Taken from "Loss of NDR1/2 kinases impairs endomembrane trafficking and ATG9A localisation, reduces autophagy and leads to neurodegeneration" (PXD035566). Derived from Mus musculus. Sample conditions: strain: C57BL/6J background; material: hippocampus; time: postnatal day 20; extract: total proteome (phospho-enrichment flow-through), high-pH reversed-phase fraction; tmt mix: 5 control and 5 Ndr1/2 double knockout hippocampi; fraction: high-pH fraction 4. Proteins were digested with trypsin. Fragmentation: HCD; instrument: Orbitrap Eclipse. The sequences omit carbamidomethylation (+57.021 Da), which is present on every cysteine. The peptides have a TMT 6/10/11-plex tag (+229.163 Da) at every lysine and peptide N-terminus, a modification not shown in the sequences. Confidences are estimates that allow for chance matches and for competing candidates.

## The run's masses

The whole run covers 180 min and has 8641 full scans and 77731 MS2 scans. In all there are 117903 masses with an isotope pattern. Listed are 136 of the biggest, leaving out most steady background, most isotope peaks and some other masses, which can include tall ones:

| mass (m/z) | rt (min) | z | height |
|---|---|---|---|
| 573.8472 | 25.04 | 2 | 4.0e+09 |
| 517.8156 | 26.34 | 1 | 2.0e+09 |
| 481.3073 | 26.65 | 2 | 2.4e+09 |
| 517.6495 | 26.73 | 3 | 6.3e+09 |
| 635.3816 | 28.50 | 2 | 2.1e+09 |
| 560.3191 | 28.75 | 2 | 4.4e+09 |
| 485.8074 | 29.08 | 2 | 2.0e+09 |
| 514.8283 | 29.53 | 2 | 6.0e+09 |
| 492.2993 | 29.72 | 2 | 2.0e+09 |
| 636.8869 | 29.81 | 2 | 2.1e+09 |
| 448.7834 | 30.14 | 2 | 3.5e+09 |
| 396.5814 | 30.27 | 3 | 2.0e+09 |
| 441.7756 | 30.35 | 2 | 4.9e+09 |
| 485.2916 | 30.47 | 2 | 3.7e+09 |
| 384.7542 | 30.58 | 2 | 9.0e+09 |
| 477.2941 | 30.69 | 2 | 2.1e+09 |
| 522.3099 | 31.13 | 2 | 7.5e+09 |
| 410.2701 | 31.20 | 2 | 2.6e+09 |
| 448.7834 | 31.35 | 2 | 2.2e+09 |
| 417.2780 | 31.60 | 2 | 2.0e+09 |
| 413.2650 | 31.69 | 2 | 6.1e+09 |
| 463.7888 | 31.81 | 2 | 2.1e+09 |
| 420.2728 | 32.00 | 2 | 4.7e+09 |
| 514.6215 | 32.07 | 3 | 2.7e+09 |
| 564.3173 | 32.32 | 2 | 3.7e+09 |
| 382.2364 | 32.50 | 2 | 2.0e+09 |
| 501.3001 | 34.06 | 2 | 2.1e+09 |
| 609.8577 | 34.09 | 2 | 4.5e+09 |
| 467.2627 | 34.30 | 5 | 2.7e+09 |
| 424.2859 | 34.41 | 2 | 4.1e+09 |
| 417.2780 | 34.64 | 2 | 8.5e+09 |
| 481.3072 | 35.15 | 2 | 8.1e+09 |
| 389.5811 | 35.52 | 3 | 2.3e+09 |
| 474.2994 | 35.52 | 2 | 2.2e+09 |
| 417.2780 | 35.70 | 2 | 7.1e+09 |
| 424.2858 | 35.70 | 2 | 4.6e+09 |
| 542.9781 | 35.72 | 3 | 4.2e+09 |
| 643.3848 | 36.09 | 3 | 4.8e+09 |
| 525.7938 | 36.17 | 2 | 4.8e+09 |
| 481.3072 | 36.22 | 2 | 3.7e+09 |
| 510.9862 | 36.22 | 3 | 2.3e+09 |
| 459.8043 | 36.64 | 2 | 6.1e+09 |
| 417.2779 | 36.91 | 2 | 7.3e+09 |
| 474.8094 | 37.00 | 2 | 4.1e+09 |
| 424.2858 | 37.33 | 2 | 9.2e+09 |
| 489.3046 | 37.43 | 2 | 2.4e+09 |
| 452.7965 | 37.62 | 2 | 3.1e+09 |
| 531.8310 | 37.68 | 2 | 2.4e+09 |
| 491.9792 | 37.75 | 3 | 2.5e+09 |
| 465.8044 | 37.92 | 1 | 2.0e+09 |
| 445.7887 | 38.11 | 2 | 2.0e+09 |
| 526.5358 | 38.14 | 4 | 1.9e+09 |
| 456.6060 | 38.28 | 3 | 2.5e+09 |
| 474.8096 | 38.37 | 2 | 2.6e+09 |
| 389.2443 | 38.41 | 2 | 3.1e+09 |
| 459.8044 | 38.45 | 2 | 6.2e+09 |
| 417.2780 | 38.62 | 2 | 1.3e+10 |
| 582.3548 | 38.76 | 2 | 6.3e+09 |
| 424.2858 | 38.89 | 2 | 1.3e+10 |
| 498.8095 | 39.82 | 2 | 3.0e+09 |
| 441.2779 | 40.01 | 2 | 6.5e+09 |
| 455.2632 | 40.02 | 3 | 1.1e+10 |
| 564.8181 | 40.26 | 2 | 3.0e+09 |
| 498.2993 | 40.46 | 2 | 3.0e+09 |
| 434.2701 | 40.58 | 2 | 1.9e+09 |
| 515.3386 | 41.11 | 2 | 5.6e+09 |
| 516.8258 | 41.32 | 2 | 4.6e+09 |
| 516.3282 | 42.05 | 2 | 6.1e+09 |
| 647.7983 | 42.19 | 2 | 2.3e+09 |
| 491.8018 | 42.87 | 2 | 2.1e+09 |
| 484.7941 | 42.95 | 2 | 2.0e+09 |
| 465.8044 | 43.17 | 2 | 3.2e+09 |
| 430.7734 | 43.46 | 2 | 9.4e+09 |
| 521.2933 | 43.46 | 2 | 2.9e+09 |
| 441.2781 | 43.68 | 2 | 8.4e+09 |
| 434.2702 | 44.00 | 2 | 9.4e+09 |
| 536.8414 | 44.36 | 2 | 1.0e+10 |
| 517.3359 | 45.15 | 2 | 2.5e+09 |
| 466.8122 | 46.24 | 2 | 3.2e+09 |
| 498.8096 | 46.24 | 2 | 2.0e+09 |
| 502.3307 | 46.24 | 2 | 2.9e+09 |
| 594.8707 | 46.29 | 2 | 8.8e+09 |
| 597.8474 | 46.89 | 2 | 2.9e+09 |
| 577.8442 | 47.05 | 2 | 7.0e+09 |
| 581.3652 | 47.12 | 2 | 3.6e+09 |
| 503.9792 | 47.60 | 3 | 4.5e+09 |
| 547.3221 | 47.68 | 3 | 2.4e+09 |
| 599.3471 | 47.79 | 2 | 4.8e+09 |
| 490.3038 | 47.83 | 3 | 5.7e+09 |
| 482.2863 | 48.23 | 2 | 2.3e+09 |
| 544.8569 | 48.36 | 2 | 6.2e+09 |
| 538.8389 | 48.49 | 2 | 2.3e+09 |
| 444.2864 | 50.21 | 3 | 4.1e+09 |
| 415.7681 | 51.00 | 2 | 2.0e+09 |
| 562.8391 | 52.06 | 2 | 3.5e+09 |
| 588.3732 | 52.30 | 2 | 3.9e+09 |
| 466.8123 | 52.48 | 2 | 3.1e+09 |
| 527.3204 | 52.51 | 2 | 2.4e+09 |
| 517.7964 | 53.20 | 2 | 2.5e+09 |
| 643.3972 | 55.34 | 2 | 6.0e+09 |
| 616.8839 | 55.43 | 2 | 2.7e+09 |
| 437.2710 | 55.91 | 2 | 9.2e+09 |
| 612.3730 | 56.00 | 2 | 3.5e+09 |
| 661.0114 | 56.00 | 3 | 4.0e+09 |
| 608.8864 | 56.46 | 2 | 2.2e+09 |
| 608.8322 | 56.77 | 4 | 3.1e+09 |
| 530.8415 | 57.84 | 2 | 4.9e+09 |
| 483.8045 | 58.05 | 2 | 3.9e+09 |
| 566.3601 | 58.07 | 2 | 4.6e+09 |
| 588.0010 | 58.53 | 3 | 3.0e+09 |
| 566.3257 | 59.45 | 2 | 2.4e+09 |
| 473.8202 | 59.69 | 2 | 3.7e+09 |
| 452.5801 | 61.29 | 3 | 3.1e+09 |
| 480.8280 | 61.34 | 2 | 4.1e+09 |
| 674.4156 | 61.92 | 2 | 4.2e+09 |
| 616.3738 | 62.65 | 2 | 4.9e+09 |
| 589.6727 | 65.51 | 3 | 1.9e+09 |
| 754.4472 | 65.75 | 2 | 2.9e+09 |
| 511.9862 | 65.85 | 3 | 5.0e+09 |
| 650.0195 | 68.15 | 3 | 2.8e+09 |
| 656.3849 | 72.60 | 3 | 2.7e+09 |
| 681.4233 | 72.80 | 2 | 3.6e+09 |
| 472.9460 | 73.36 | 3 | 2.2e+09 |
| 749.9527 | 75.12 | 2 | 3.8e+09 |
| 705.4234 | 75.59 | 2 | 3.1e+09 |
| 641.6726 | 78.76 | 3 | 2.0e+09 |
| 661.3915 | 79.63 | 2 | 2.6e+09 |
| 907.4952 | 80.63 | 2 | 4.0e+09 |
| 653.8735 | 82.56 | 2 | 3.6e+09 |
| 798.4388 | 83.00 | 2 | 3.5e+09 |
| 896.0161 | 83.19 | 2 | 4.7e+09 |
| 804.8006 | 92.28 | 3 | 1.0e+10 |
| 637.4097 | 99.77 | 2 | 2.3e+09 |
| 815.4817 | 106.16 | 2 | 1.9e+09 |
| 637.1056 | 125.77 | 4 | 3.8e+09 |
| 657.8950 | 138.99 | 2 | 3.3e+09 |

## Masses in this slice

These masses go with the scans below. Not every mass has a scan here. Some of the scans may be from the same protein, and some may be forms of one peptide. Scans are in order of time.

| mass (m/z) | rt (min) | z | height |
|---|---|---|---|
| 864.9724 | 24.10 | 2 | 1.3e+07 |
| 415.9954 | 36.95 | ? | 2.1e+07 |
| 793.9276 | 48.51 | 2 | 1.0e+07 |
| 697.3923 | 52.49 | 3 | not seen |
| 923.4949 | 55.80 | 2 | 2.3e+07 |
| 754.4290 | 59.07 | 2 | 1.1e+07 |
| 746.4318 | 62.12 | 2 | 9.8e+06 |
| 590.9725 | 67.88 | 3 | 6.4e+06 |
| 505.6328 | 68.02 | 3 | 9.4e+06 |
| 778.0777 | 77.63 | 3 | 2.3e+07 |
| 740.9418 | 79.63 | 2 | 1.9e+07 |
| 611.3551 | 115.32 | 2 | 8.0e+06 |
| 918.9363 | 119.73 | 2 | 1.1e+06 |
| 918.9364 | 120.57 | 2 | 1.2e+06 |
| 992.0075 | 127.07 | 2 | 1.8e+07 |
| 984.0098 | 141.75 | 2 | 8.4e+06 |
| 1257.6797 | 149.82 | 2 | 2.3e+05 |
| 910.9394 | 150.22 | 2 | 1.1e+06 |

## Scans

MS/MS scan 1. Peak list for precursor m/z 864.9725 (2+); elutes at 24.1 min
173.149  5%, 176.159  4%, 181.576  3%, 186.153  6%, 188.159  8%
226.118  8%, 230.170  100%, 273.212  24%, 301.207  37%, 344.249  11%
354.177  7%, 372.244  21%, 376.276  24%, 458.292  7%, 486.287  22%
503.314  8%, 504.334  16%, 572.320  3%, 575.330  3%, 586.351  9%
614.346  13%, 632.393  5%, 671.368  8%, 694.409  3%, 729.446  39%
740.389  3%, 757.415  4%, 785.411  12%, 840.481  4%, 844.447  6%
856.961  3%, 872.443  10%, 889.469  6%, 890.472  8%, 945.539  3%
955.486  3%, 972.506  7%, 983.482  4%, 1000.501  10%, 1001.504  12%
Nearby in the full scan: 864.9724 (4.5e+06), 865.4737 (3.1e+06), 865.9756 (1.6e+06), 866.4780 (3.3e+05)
Labelled peaks:
- y(1), 376.276
- y(2), 504.334
- y(3), 632.393
- y(4), 729.446
- b(1), 301.207
- b(2), 372.244
- b(3), 486.287
- b(4), 614.346
- b(5), 671.368
- b(6), 785.411
- b(7), 872.443
- b(8), 1000.501
- y(5)-17, 840.481
- b(8)-17, 983.482
- a(1), 273.212
- a(2), 344.249
- a(3), 458.292
- a(4), 586.351
- a(6), 757.415
- a(7), 844.447
- a(8), 972.506
- internal QP, 226.118
- internal QPQ, 354.177
- cleaved tag, 230.170
- b(8) isotope, 1001.504
Putative peptide: AANQGNSQPQQK
Reliability: firm, 99%
Alternatives: -

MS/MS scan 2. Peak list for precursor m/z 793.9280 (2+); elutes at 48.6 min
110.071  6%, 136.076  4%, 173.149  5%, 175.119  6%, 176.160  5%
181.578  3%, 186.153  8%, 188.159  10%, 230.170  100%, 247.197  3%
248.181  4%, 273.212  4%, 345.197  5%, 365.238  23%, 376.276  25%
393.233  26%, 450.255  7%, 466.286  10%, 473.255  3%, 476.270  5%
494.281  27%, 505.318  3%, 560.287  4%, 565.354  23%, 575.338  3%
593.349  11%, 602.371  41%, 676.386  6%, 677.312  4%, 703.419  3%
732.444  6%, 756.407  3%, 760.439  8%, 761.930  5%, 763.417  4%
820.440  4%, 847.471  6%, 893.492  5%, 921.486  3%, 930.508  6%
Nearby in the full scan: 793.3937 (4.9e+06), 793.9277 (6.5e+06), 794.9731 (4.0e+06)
Labelled peaks:
- y(1), 376.276
- y(2), 505.318
- y(3), 602.371
- y(4), 703.419
- y(5), 760.439
- y(6), 847.471
- b(1), 393.233
- b(2), 494.281
- b(3), 593.349
- y(7)-64, 930.508
- b(2)-18, 476.270
- b(3)-18, 575.338
- b(4)-64, 676.386
- b(5)-64, 763.417
- b(6)-64, 820.440
- b(7)-64, 921.486
- a(1), 365.238
- a(2), 466.286
- a(3), 565.354
- precursor-64(2+), 761.930
- imm(Y), 136.076
- cleaved tag, 230.170
Putative peptide: YTVM[Oxidation]SGTPEK
Reliability: firm, 99%
Alternatives: -

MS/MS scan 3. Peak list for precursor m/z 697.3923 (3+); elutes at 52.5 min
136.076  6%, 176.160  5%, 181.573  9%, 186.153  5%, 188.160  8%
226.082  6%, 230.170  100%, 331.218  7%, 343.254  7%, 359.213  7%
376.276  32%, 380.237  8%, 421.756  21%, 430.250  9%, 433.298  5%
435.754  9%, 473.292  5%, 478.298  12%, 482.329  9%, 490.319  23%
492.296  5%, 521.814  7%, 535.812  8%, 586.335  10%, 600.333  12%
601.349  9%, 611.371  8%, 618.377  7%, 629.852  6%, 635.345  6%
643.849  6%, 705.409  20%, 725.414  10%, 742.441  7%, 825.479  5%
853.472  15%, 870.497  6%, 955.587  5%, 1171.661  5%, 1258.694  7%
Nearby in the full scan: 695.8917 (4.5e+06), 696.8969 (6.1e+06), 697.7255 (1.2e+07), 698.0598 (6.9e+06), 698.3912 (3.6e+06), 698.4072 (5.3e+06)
Labelled peaks:
- y(1), 376.276
- y(2), 490.319
- y(3), 618.377
- y(4), 705.409
- b(1), 343.254
- b(4), 742.441
- b(5), 870.497
- b(5)(2+), 435.754
- b(6)(2+), 492.296
- b(7)(2+), 535.812
- b(8)(2+), 600.333
- b(9)(2+), 643.849
- y(2)-17, 473.292
- y(3)-17, 601.349
- b(2)-17, 482.329
- b(3)-17, 611.371
- b(4)-17, 725.414
- b(5)-17, 853.472
- cleaved tag, 230.170
Putative peptide: LRENQLSESVSQNK
Reliability: firm, 99%
Alternatives: -

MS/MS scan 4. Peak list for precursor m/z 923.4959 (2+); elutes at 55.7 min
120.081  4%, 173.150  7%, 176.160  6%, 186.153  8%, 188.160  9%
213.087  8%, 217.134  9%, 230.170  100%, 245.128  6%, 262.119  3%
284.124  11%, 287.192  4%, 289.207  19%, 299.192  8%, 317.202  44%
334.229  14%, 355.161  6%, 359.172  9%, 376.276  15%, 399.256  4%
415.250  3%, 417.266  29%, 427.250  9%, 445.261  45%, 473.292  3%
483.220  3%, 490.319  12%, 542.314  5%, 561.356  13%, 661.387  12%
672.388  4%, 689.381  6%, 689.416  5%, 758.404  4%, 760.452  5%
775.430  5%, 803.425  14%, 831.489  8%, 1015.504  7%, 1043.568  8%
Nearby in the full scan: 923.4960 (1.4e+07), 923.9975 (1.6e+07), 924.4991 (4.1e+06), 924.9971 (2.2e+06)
Labelled peaks:
- y(1), 376.276
- y(2), 490.319
- y(3), 561.356
- y(4), 689.416
- y(5), 760.452
- y(6), 831.489
- y(8), 1043.568
- b(1), 317.202
- b(2), 445.261
- b(3), 542.314
- b(4), 689.381
- b(5), 803.425
- b(7), 1015.504
- y(2)-17, 473.292
- y(4)-17, 672.388
- b(2)-18, 427.250
- a(1), 289.207
- a(2), 417.266
- a(4), 661.387
- a(5), 775.430
- internal PD, 213.087
- internal PF-28, 217.134
- internal PF, 245.128
- internal FN, 262.119
- internal PDA, 284.124
- internal PDAA, 355.161
- internal PFN, 359.172
- internal PDAAQ, 483.220
- imm(F), 120.081
- cleaved tag, 230.170
Putative peptide: SQPFNPDAAQANK
Reliability: firm, 99%
Alternatives: -

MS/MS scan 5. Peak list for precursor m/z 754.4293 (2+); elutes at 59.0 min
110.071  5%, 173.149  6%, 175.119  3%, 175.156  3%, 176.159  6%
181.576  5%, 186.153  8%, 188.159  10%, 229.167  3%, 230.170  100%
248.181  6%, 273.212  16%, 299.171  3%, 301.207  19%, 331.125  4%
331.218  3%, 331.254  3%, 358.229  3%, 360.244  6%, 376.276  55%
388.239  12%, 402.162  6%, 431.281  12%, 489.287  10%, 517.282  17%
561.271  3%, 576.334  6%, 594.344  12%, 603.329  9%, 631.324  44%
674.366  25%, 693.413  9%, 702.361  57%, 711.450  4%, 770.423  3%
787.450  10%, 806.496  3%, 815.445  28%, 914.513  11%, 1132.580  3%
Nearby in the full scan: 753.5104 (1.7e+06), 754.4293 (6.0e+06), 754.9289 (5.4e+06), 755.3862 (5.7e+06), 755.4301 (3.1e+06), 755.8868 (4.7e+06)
Labelled peaks:
- y(1), 376.276
- y(2), 594.344
- y(3), 693.413
- y(4), 806.496
- b(1), 301.207
- b(2), 388.239
- b(3), 517.282
- b(4), 631.324
- b(5), 702.361
- b(6), 815.445
- b(7), 914.513
- b(8), 1132.580
- y(2)-18, 576.334
- a(1), 273.212
- a(2), 360.244
- a(3), 489.287
- a(4), 603.329
- a(5), 674.366
- a(6), 787.450
- internal NAI, 299.171
- internal SEN, 331.125
- internal SENA, 402.162
- cleaved tag, 230.170
Putative peptide: ASENAIVW[Dioxidation]K
Reliability: good, 90%
Alternatives: -

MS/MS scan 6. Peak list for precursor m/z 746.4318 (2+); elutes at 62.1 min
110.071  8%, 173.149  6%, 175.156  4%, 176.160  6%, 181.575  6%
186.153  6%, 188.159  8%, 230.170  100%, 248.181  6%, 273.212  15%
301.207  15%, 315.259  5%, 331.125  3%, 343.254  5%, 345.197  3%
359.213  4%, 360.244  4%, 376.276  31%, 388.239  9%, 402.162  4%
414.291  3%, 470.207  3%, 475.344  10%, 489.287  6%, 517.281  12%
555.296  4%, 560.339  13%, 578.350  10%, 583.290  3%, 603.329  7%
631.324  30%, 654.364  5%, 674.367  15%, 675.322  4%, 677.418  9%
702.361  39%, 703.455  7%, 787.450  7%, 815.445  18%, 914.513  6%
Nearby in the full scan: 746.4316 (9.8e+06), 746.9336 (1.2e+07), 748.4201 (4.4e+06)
Relative to scan 5, this peptide measures about 16.00 Da lighter. Shared peaks include that scan's b(1), b(2), b(3), b(4), b(5), b(6), b(7) and y(1). Shifted by that mass: scan 5's y(2) to 578.350, y(3) to 677.418.
Labelled peaks:
- y(1), 376.276
- y(2), 578.350
- y(3), 677.418
- b(1), 301.207
- b(2), 388.239
- b(3), 517.281
- b(4), 631.324
- b(5), 702.361
- b(6), 815.445
- b(7), 914.513
- y(2)-18, 560.339
- a(1), 273.212
- a(2), 360.244
- a(3), 489.287
- a(4), 603.329
- a(5), 674.367
- a(6), 787.450
- internal SEN, 331.125
- internal SENA, 402.162
- cleaved tag, 230.170
Putative peptide: ASENAIVW[Oxidation]K
Reliability: good, 90%
Alternatives: -

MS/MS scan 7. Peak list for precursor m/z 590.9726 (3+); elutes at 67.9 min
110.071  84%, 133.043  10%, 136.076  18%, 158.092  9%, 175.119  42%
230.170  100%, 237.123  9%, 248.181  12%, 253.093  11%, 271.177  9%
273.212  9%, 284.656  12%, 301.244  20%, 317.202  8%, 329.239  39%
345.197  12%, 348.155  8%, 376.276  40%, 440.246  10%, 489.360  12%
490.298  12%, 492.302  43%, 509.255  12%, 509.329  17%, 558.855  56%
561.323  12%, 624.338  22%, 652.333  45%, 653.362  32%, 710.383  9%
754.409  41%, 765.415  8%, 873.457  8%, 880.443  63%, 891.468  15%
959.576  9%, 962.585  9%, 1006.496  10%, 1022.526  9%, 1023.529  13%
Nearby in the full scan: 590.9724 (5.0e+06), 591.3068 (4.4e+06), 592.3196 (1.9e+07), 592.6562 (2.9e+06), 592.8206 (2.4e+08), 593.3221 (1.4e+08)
Labelled peaks:
- y(1), 175.119
- y(4), 490.298
- y(5), 653.362
- y(6), 754.409
- y(7), 891.468
- y(8), 1006.496
- b(1), 329.239
- b(2), 492.302
- b(3), 652.333
- b(4), 765.415
- b(5), 880.443
- b(6)(2+), 509.255
- y(1)-17, 158.092
- y(2)-17, 271.177
- y(7)-18, 873.457
- a(1), 301.244
- a(3), 624.338
- internal DH, 253.093
- imm(H), 110.071
- imm(C(cam)), 133.043
- imm(Y), 136.076
- cleaved tag, 230.170
Putative peptide: VYCIDHTYTTIR
Reliability: firm, 99%
Alternatives: -

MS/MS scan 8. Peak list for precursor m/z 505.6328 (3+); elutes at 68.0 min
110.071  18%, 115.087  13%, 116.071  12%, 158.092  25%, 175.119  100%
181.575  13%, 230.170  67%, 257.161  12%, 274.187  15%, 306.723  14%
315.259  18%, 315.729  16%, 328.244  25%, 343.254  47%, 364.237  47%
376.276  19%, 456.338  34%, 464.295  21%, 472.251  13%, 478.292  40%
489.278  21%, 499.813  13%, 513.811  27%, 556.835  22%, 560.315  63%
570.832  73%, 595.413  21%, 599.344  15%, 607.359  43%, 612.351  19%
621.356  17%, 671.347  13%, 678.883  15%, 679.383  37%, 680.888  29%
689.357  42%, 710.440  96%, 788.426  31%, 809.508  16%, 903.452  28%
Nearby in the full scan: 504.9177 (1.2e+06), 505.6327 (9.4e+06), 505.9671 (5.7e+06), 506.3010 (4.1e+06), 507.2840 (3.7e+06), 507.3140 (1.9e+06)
Labelled peaks:
- y(1), 175.119
- y(2), 274.187
- y(4), 489.278
- y(5), 560.315
- y(6), 689.357
- y(7), 788.426
- y(8), 903.452
- b(1), 343.254
- b(2), 456.338
- b(3)(2+), 306.723
- b(4)(2+), 364.237
- b(6)(2+), 478.292
- b(7)(2+), 513.811
- b(8)(2+), 570.832
- b(9)(2+), 621.356
- y(1)-17, 158.092
- y(2)-17, 257.161
- y(4)-17, 472.251
- y(6)-18, 671.347
- b(3)-17, 595.413
- b(4)-17, 710.440
- b(5)-17, 809.508
- b(9)-18(2+), 612.351
- a(1), 315.259
- cleaved tag, 230.170
Putative peptide: ILRDVEANTVR
Reliability: firm, 99%
Alternatives: -

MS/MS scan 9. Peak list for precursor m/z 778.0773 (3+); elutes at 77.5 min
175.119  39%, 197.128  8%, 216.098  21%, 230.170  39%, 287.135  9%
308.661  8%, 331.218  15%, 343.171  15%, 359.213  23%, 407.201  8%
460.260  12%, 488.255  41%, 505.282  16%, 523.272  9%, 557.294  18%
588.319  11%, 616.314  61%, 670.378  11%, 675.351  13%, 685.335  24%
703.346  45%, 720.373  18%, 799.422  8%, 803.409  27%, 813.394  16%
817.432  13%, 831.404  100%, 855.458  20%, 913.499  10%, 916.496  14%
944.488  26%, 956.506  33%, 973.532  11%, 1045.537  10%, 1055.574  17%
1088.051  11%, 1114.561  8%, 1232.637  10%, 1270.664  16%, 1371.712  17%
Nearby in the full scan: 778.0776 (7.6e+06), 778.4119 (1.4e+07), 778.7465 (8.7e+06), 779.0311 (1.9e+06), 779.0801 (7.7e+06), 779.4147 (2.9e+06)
Labelled peaks:
- y(1), 175.119
- y(2), 331.218
- y(8), 973.532
- b(1), 359.213
- b(2), 488.255
- b(3), 616.314
- b(4), 703.346
- b(5), 831.404
- b(6), 944.488
- b(7), 1045.537
- y(4)-17, 557.294
- y(5)-17, 670.378
- y(7)-17, 855.458
- y(8)-17, 956.506
- y(9)-17, 1055.574
- y(11)-17, 1270.664
- y(12)-17, 1371.712
- b(4)-18, 685.335
- b(5)-18, 813.394
- b(8)-18, 1114.561
- a(2), 460.260
- a(3), 588.319
- a(4), 675.351
- a(5), 803.409
- a(6), 916.496
- internal QS, 216.098
- internal TGQ, 287.135
- cleaved tag, 230.170
Putative peptide: EEQSQITSQVTGQIGWRR
Reliability: firm, 99%
Alternatives: -

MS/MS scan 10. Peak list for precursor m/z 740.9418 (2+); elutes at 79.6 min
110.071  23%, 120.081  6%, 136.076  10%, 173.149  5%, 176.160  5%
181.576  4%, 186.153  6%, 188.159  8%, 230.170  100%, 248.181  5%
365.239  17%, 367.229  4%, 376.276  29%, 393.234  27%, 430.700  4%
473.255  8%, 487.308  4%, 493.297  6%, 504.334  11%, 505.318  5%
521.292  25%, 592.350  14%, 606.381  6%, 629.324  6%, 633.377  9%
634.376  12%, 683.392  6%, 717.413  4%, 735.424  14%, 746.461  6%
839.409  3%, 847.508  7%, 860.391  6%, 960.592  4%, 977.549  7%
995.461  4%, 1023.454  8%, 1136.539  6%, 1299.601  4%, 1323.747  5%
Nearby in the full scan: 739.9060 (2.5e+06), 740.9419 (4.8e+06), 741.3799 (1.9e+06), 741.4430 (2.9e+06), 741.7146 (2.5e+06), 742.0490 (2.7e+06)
Labelled peaks:
- y(1), 376.276
- y(2), 504.334
- y(3), 633.377
- y(4), 746.461
- y(5), 847.508
- y(6), 960.592
- b(1), 393.234
- b(2), 521.292
- b(3), 634.376
- b(4), 735.424
- b(6), 977.549
- y(2)-17, 487.308
- b(4)-18, 717.413
- a(1), 365.239
- a(2), 493.297
- a(3), 606.381
- imm(Y), 136.076
- cleaved tag, 230.170
Putative peptide: YQLTLEQK
Reliability: firm, 99%
Alternatives: -

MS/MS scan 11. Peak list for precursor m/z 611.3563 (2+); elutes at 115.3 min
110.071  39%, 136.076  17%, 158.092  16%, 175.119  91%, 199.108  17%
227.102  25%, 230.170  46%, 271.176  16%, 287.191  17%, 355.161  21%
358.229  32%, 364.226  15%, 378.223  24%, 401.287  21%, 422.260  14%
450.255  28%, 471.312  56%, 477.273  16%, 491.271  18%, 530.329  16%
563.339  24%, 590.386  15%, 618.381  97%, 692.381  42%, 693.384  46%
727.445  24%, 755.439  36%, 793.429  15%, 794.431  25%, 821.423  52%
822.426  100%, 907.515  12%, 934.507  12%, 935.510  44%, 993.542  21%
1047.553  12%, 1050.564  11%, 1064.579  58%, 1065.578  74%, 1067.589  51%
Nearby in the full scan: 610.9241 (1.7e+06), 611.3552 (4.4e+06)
Labelled peaks:
- y(1), 175.119
- y(3), 401.287
- y(4), 530.329
- y(7), 935.510
- b(1), 287.191
- b(2), 450.255
- b(3), 563.339
- b(4), 692.381
- b(5), 821.423
- b(6), 934.507
- y(1)-17, 158.092
- y(2)-17, 271.176
- a(2), 422.260
- a(5), 793.429
- imm(Y), 136.076
- cleaved tag, 230.170
Putative peptide: GYLEELLR
Reliability: firm, 99%
Alternatives: -

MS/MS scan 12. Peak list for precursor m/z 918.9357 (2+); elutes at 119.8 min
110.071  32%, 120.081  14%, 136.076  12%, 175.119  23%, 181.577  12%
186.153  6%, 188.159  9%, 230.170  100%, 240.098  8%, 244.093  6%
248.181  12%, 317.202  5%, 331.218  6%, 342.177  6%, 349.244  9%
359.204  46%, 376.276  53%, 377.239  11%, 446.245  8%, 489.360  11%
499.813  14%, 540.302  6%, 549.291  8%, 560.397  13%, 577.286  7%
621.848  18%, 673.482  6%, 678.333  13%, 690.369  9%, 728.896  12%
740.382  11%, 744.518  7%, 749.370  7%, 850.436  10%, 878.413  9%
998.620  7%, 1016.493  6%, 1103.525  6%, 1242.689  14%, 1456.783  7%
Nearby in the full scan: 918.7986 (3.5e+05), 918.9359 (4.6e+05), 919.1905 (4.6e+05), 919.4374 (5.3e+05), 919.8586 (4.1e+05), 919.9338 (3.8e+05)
Labelled peaks:
- y(1), 175.119
- y(3), 359.204
- b(1), 377.239
- b(2), 540.302
- b(4), 740.382
- b(6), 1016.493
- b(7), 1103.525
- y(3)-17, 342.177
- a(1), 349.244
- imm(F), 120.081
- imm(Y), 136.076
- cleaved tag, 230.170
Putative peptide: FYAEFESLM[Oxidation]DPSR
Reliability: firm, 99%
Alternatives: -

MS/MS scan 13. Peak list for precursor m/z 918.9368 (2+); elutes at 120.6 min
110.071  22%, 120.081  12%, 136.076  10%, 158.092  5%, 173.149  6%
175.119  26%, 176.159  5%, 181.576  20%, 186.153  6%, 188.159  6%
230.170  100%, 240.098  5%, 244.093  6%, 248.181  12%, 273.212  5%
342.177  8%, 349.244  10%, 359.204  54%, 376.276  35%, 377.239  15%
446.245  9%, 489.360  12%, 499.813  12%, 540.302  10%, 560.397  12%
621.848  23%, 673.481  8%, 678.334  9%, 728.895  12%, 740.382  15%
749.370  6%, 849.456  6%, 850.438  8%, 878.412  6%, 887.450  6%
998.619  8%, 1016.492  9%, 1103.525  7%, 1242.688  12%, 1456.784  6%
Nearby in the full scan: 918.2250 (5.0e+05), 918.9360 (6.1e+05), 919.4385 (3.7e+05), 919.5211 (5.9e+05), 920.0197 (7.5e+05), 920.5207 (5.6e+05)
Same precursor as scan 12. Recurring here: scan 12's b(1), b(2), b(4), b(6), b(7), y(1) and y(3).
Labelled peaks:
- y(1), 175.119
- y(3), 359.204
- b(1), 377.239
- b(2), 540.302
- b(4), 740.382
- b(5), 887.450
- b(6), 1016.492
- b(7), 1103.525
- y(1)-17, 158.092
- y(3)-17, 342.177
- a(1), 349.244
- imm(F), 120.081
- imm(Y), 136.076
- cleaved tag, 230.170
Putative peptide: FYAEFESLM[Oxidation]DPSR
Reliability: firm, 99%
Alternatives: -

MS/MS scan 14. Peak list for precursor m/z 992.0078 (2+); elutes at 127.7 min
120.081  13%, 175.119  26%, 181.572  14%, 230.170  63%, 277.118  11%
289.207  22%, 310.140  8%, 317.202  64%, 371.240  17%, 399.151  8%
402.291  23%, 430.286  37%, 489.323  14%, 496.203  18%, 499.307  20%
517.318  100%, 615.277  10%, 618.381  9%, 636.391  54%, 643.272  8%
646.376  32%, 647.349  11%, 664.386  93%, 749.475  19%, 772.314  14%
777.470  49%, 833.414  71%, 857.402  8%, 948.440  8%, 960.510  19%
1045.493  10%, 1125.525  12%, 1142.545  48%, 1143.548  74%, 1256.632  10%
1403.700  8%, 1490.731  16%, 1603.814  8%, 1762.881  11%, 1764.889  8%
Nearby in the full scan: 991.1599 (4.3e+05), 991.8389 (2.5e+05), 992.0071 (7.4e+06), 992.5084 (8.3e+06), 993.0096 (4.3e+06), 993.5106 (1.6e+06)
Labelled peaks:
- y(1), 175.119
- b(1), 317.202
- b(2), 430.286
- b(3), 517.318
- b(4), 664.386
- b(5), 777.470
- y(3)-64, 371.240
- y(5)-64, 647.349
- y(7)-64, 833.414
- y(8)-64, 948.440
- y(9)-64, 1045.493
- y(10)-64, 1142.545
- b(3)-18, 499.307
- b(4)-18, 646.376
- a(1), 289.207
- a(2), 402.291
- a(3), 489.323
- a(4), 636.391
- a(5), 749.475
- internal EF, 277.118
- internal PPD, 310.140
- internal PDGE, 399.151
- internal PPDGE, 496.203
- internal PPDGEF, 643.272
- imm(F), 120.081
- cleaved tag, 230.170
Putative peptide: SISFIPPDGEFELM[Oxidation]R
Reliability: good, 90%
Alternatives: -

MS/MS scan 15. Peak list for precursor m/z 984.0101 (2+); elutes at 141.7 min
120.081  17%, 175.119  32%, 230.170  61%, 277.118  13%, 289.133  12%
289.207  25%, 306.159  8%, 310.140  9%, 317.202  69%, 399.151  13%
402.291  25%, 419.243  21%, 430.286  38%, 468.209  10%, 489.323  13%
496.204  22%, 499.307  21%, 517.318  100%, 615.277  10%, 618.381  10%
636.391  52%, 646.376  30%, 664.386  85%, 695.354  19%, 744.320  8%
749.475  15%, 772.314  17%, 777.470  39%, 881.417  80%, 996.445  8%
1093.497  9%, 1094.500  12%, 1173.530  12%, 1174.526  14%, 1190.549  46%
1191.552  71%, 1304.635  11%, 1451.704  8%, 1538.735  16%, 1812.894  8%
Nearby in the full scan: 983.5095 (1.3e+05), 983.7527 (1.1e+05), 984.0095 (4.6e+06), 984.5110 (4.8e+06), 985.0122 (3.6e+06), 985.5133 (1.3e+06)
Relative to scan 14, the neutral mass is about 16.00 Da lighter. The peaks in common include that scan's b(1), b(2), b(3), b(4), b(5) and y(1).
Labelled peaks:
- y(1), 175.119
- y(2), 306.159
- y(3), 419.243
- y(5), 695.354
- y(7), 881.417
- y(8), 996.445
- y(9), 1093.497
- y(10), 1190.549
- b(1), 317.202
- b(2), 430.286
- b(3), 517.318
- b(4), 664.386
- b(5), 777.470
- y(2)-17, 289.133
- y(10)-17, 1173.530
- b(3)-18, 499.307
- b(4)-18, 646.376
- a(1), 289.207
- a(2), 402.291
- a(3), 489.323
- a(4), 636.391
- a(5), 749.475
- internal EF, 277.118
- internal PPD, 310.140
- internal PDGE, 399.151
- internal PPDGE, 496.204
- imm(F), 120.081
- cleaved tag, 230.170
- y(9) isotope, 1094.500
- y(10)-17 isotope, 1174.526
Putative peptide: SISFIPPDGEFELMR
Reliability: firm, 99%
Alternatives: -

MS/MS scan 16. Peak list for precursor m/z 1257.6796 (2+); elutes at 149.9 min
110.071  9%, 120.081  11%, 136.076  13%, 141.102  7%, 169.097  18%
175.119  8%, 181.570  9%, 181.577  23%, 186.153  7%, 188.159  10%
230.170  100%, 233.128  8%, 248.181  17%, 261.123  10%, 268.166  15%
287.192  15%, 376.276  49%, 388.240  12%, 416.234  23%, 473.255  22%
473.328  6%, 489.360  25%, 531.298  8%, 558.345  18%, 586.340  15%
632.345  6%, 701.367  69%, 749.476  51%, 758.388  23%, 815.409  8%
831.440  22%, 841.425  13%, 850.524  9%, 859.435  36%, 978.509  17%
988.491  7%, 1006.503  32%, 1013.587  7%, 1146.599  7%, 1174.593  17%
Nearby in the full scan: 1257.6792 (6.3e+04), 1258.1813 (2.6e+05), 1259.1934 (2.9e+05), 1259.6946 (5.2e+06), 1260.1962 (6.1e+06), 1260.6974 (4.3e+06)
Labelled peaks:
- y(1), 376.276
- y(2), 489.360
- y(4), 749.476
- y(5), 850.524
- y(6), 1013.587
- b(1), 287.192
- b(2), 416.234
- b(3), 473.255
- b(4), 586.340
- b(5), 701.367
- b(6), 758.388
- b(7), 859.435
- b(8), 1006.503
- b(10), 1174.593
- b(7)-18, 841.425
- b(8)-18, 988.491
- a(2), 388.240
- a(4), 558.345
- a(7), 831.440
- a(8), 978.509
- a(10), 1146.599
- internal PA-28, 141.102
- internal PA, 169.097
- internal PY-28, 233.128
- internal PY, 261.123
- internal PAV, 268.166
- imm(F), 120.081
- imm(Y), 136.076
- cleaved tag, 230.170
Putative peptide: GEGLDGTFPAVIDYTPYLK
Reliability: firm, 99%
Alternatives: -

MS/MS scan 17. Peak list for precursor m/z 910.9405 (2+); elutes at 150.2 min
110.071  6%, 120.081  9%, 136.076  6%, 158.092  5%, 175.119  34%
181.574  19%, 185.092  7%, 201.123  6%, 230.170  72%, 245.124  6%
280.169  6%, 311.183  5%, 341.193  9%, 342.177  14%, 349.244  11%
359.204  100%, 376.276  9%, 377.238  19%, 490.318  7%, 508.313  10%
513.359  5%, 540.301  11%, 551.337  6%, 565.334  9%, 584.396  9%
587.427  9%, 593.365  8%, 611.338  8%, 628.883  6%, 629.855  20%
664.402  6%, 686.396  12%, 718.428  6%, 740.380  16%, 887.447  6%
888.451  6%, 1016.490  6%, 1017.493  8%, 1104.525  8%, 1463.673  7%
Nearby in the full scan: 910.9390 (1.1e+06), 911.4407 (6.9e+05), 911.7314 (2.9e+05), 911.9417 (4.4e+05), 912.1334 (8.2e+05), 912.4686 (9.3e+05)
Against scan 12, the neutral mass is about 15.99 Da lighter. The peaks in common include scan 12's b(1), b(2), b(4), b(6), y(1) and y(3).
Labelled peaks:
- y(1), 175.119
- y(3), 359.204
- b(1), 377.238
- b(2), 540.301
- b(3), 611.338
- b(4), 740.380
- b(5), 887.447
- b(6), 1016.490
- y(1)-17, 158.092
- y(2)-17, 245.124
- y(3)-18, 341.193
- y(3)-17, 342.177
- a(1), 349.244
- internal PS, 185.092
- internal SL, 201.123
- imm(F), 120.081
- imm(Y), 136.076
- cleaved tag, 230.170
- b(5) isotope, 888.451
Putative peptide: FYAEFESLMDPSR
Reliability: firm, 99%
Alternatives: -

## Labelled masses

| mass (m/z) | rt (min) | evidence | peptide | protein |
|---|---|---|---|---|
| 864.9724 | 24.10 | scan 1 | AANQGNSQPQQK | Rapgef4 |
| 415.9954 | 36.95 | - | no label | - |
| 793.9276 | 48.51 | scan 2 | YTVM[Oxidation]SGTPEK | Rapgef4 (or a close relative) |
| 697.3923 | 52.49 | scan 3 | LRENQLSESVSQNK | Rundc3b |
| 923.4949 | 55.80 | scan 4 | SQPFNPDAAQANK | Rapgef4 |
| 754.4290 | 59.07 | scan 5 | ASENAIVW[Dioxidation]K | Ap2m1 |
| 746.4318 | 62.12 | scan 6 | ASENAIVW[Oxidation]K | Ap2m1 |
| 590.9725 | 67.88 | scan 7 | VYCIDHTYTTIR | Rapgef4 |
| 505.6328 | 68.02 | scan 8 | ILRDVEANTVR | Rapgef4 |
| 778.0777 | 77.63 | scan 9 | EEQSQITSQVTGQIGWRR | Ap2m1 |
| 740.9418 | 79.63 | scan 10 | YQLTLEQK | Rundc3b |
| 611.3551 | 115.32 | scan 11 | GYLEELLR | Rundc3b (or a close relative) |
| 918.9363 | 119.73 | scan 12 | FYAEFESLM[Oxidation]DPSR | Rapgef4 |
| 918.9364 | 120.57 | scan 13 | FYAEFESLM[Oxidation]DPSR | Rapgef4 |
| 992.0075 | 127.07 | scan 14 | SISFIPPDGEFELM[Oxidation]R | Ap2m1 |
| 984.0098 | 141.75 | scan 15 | SISFIPPDGEFELMR | Ap2m1 |
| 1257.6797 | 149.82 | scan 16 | GEGLDGTFPAVIDYTPYLK | Rundc3b |
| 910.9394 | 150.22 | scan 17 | FYAEFESLMDPSR | Rapgef4 |

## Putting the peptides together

- Scans 1, 2, 4, 7, 8, 12, 13 and 17: 6 peptides of Rap guanine nucleotide exchange factor 4 (Rapgef4, Q9EQZ6). These scans cover residues 456-466, 486-507, 674-685, 892-904 and 966-978 of its 1011 residues. 1 of the peptides could also come from a close relative.
- Scans 3, 10, 11 and 16: 4 peptides of RUN domain-containing protein 3B (Rundc3b, Q6PDC0). These scans cover residues 189-207 and 260-289 of its 408 residues. 1 of the peptides could also come from a close relative.
- Scans 5, 6, 9, 14 and 15: 3 peptides of AP-2 complex subunit mu (Ap2m1, P84091). These scans cover residues 146-163, 262-276 and 346-354 of its 435 residues.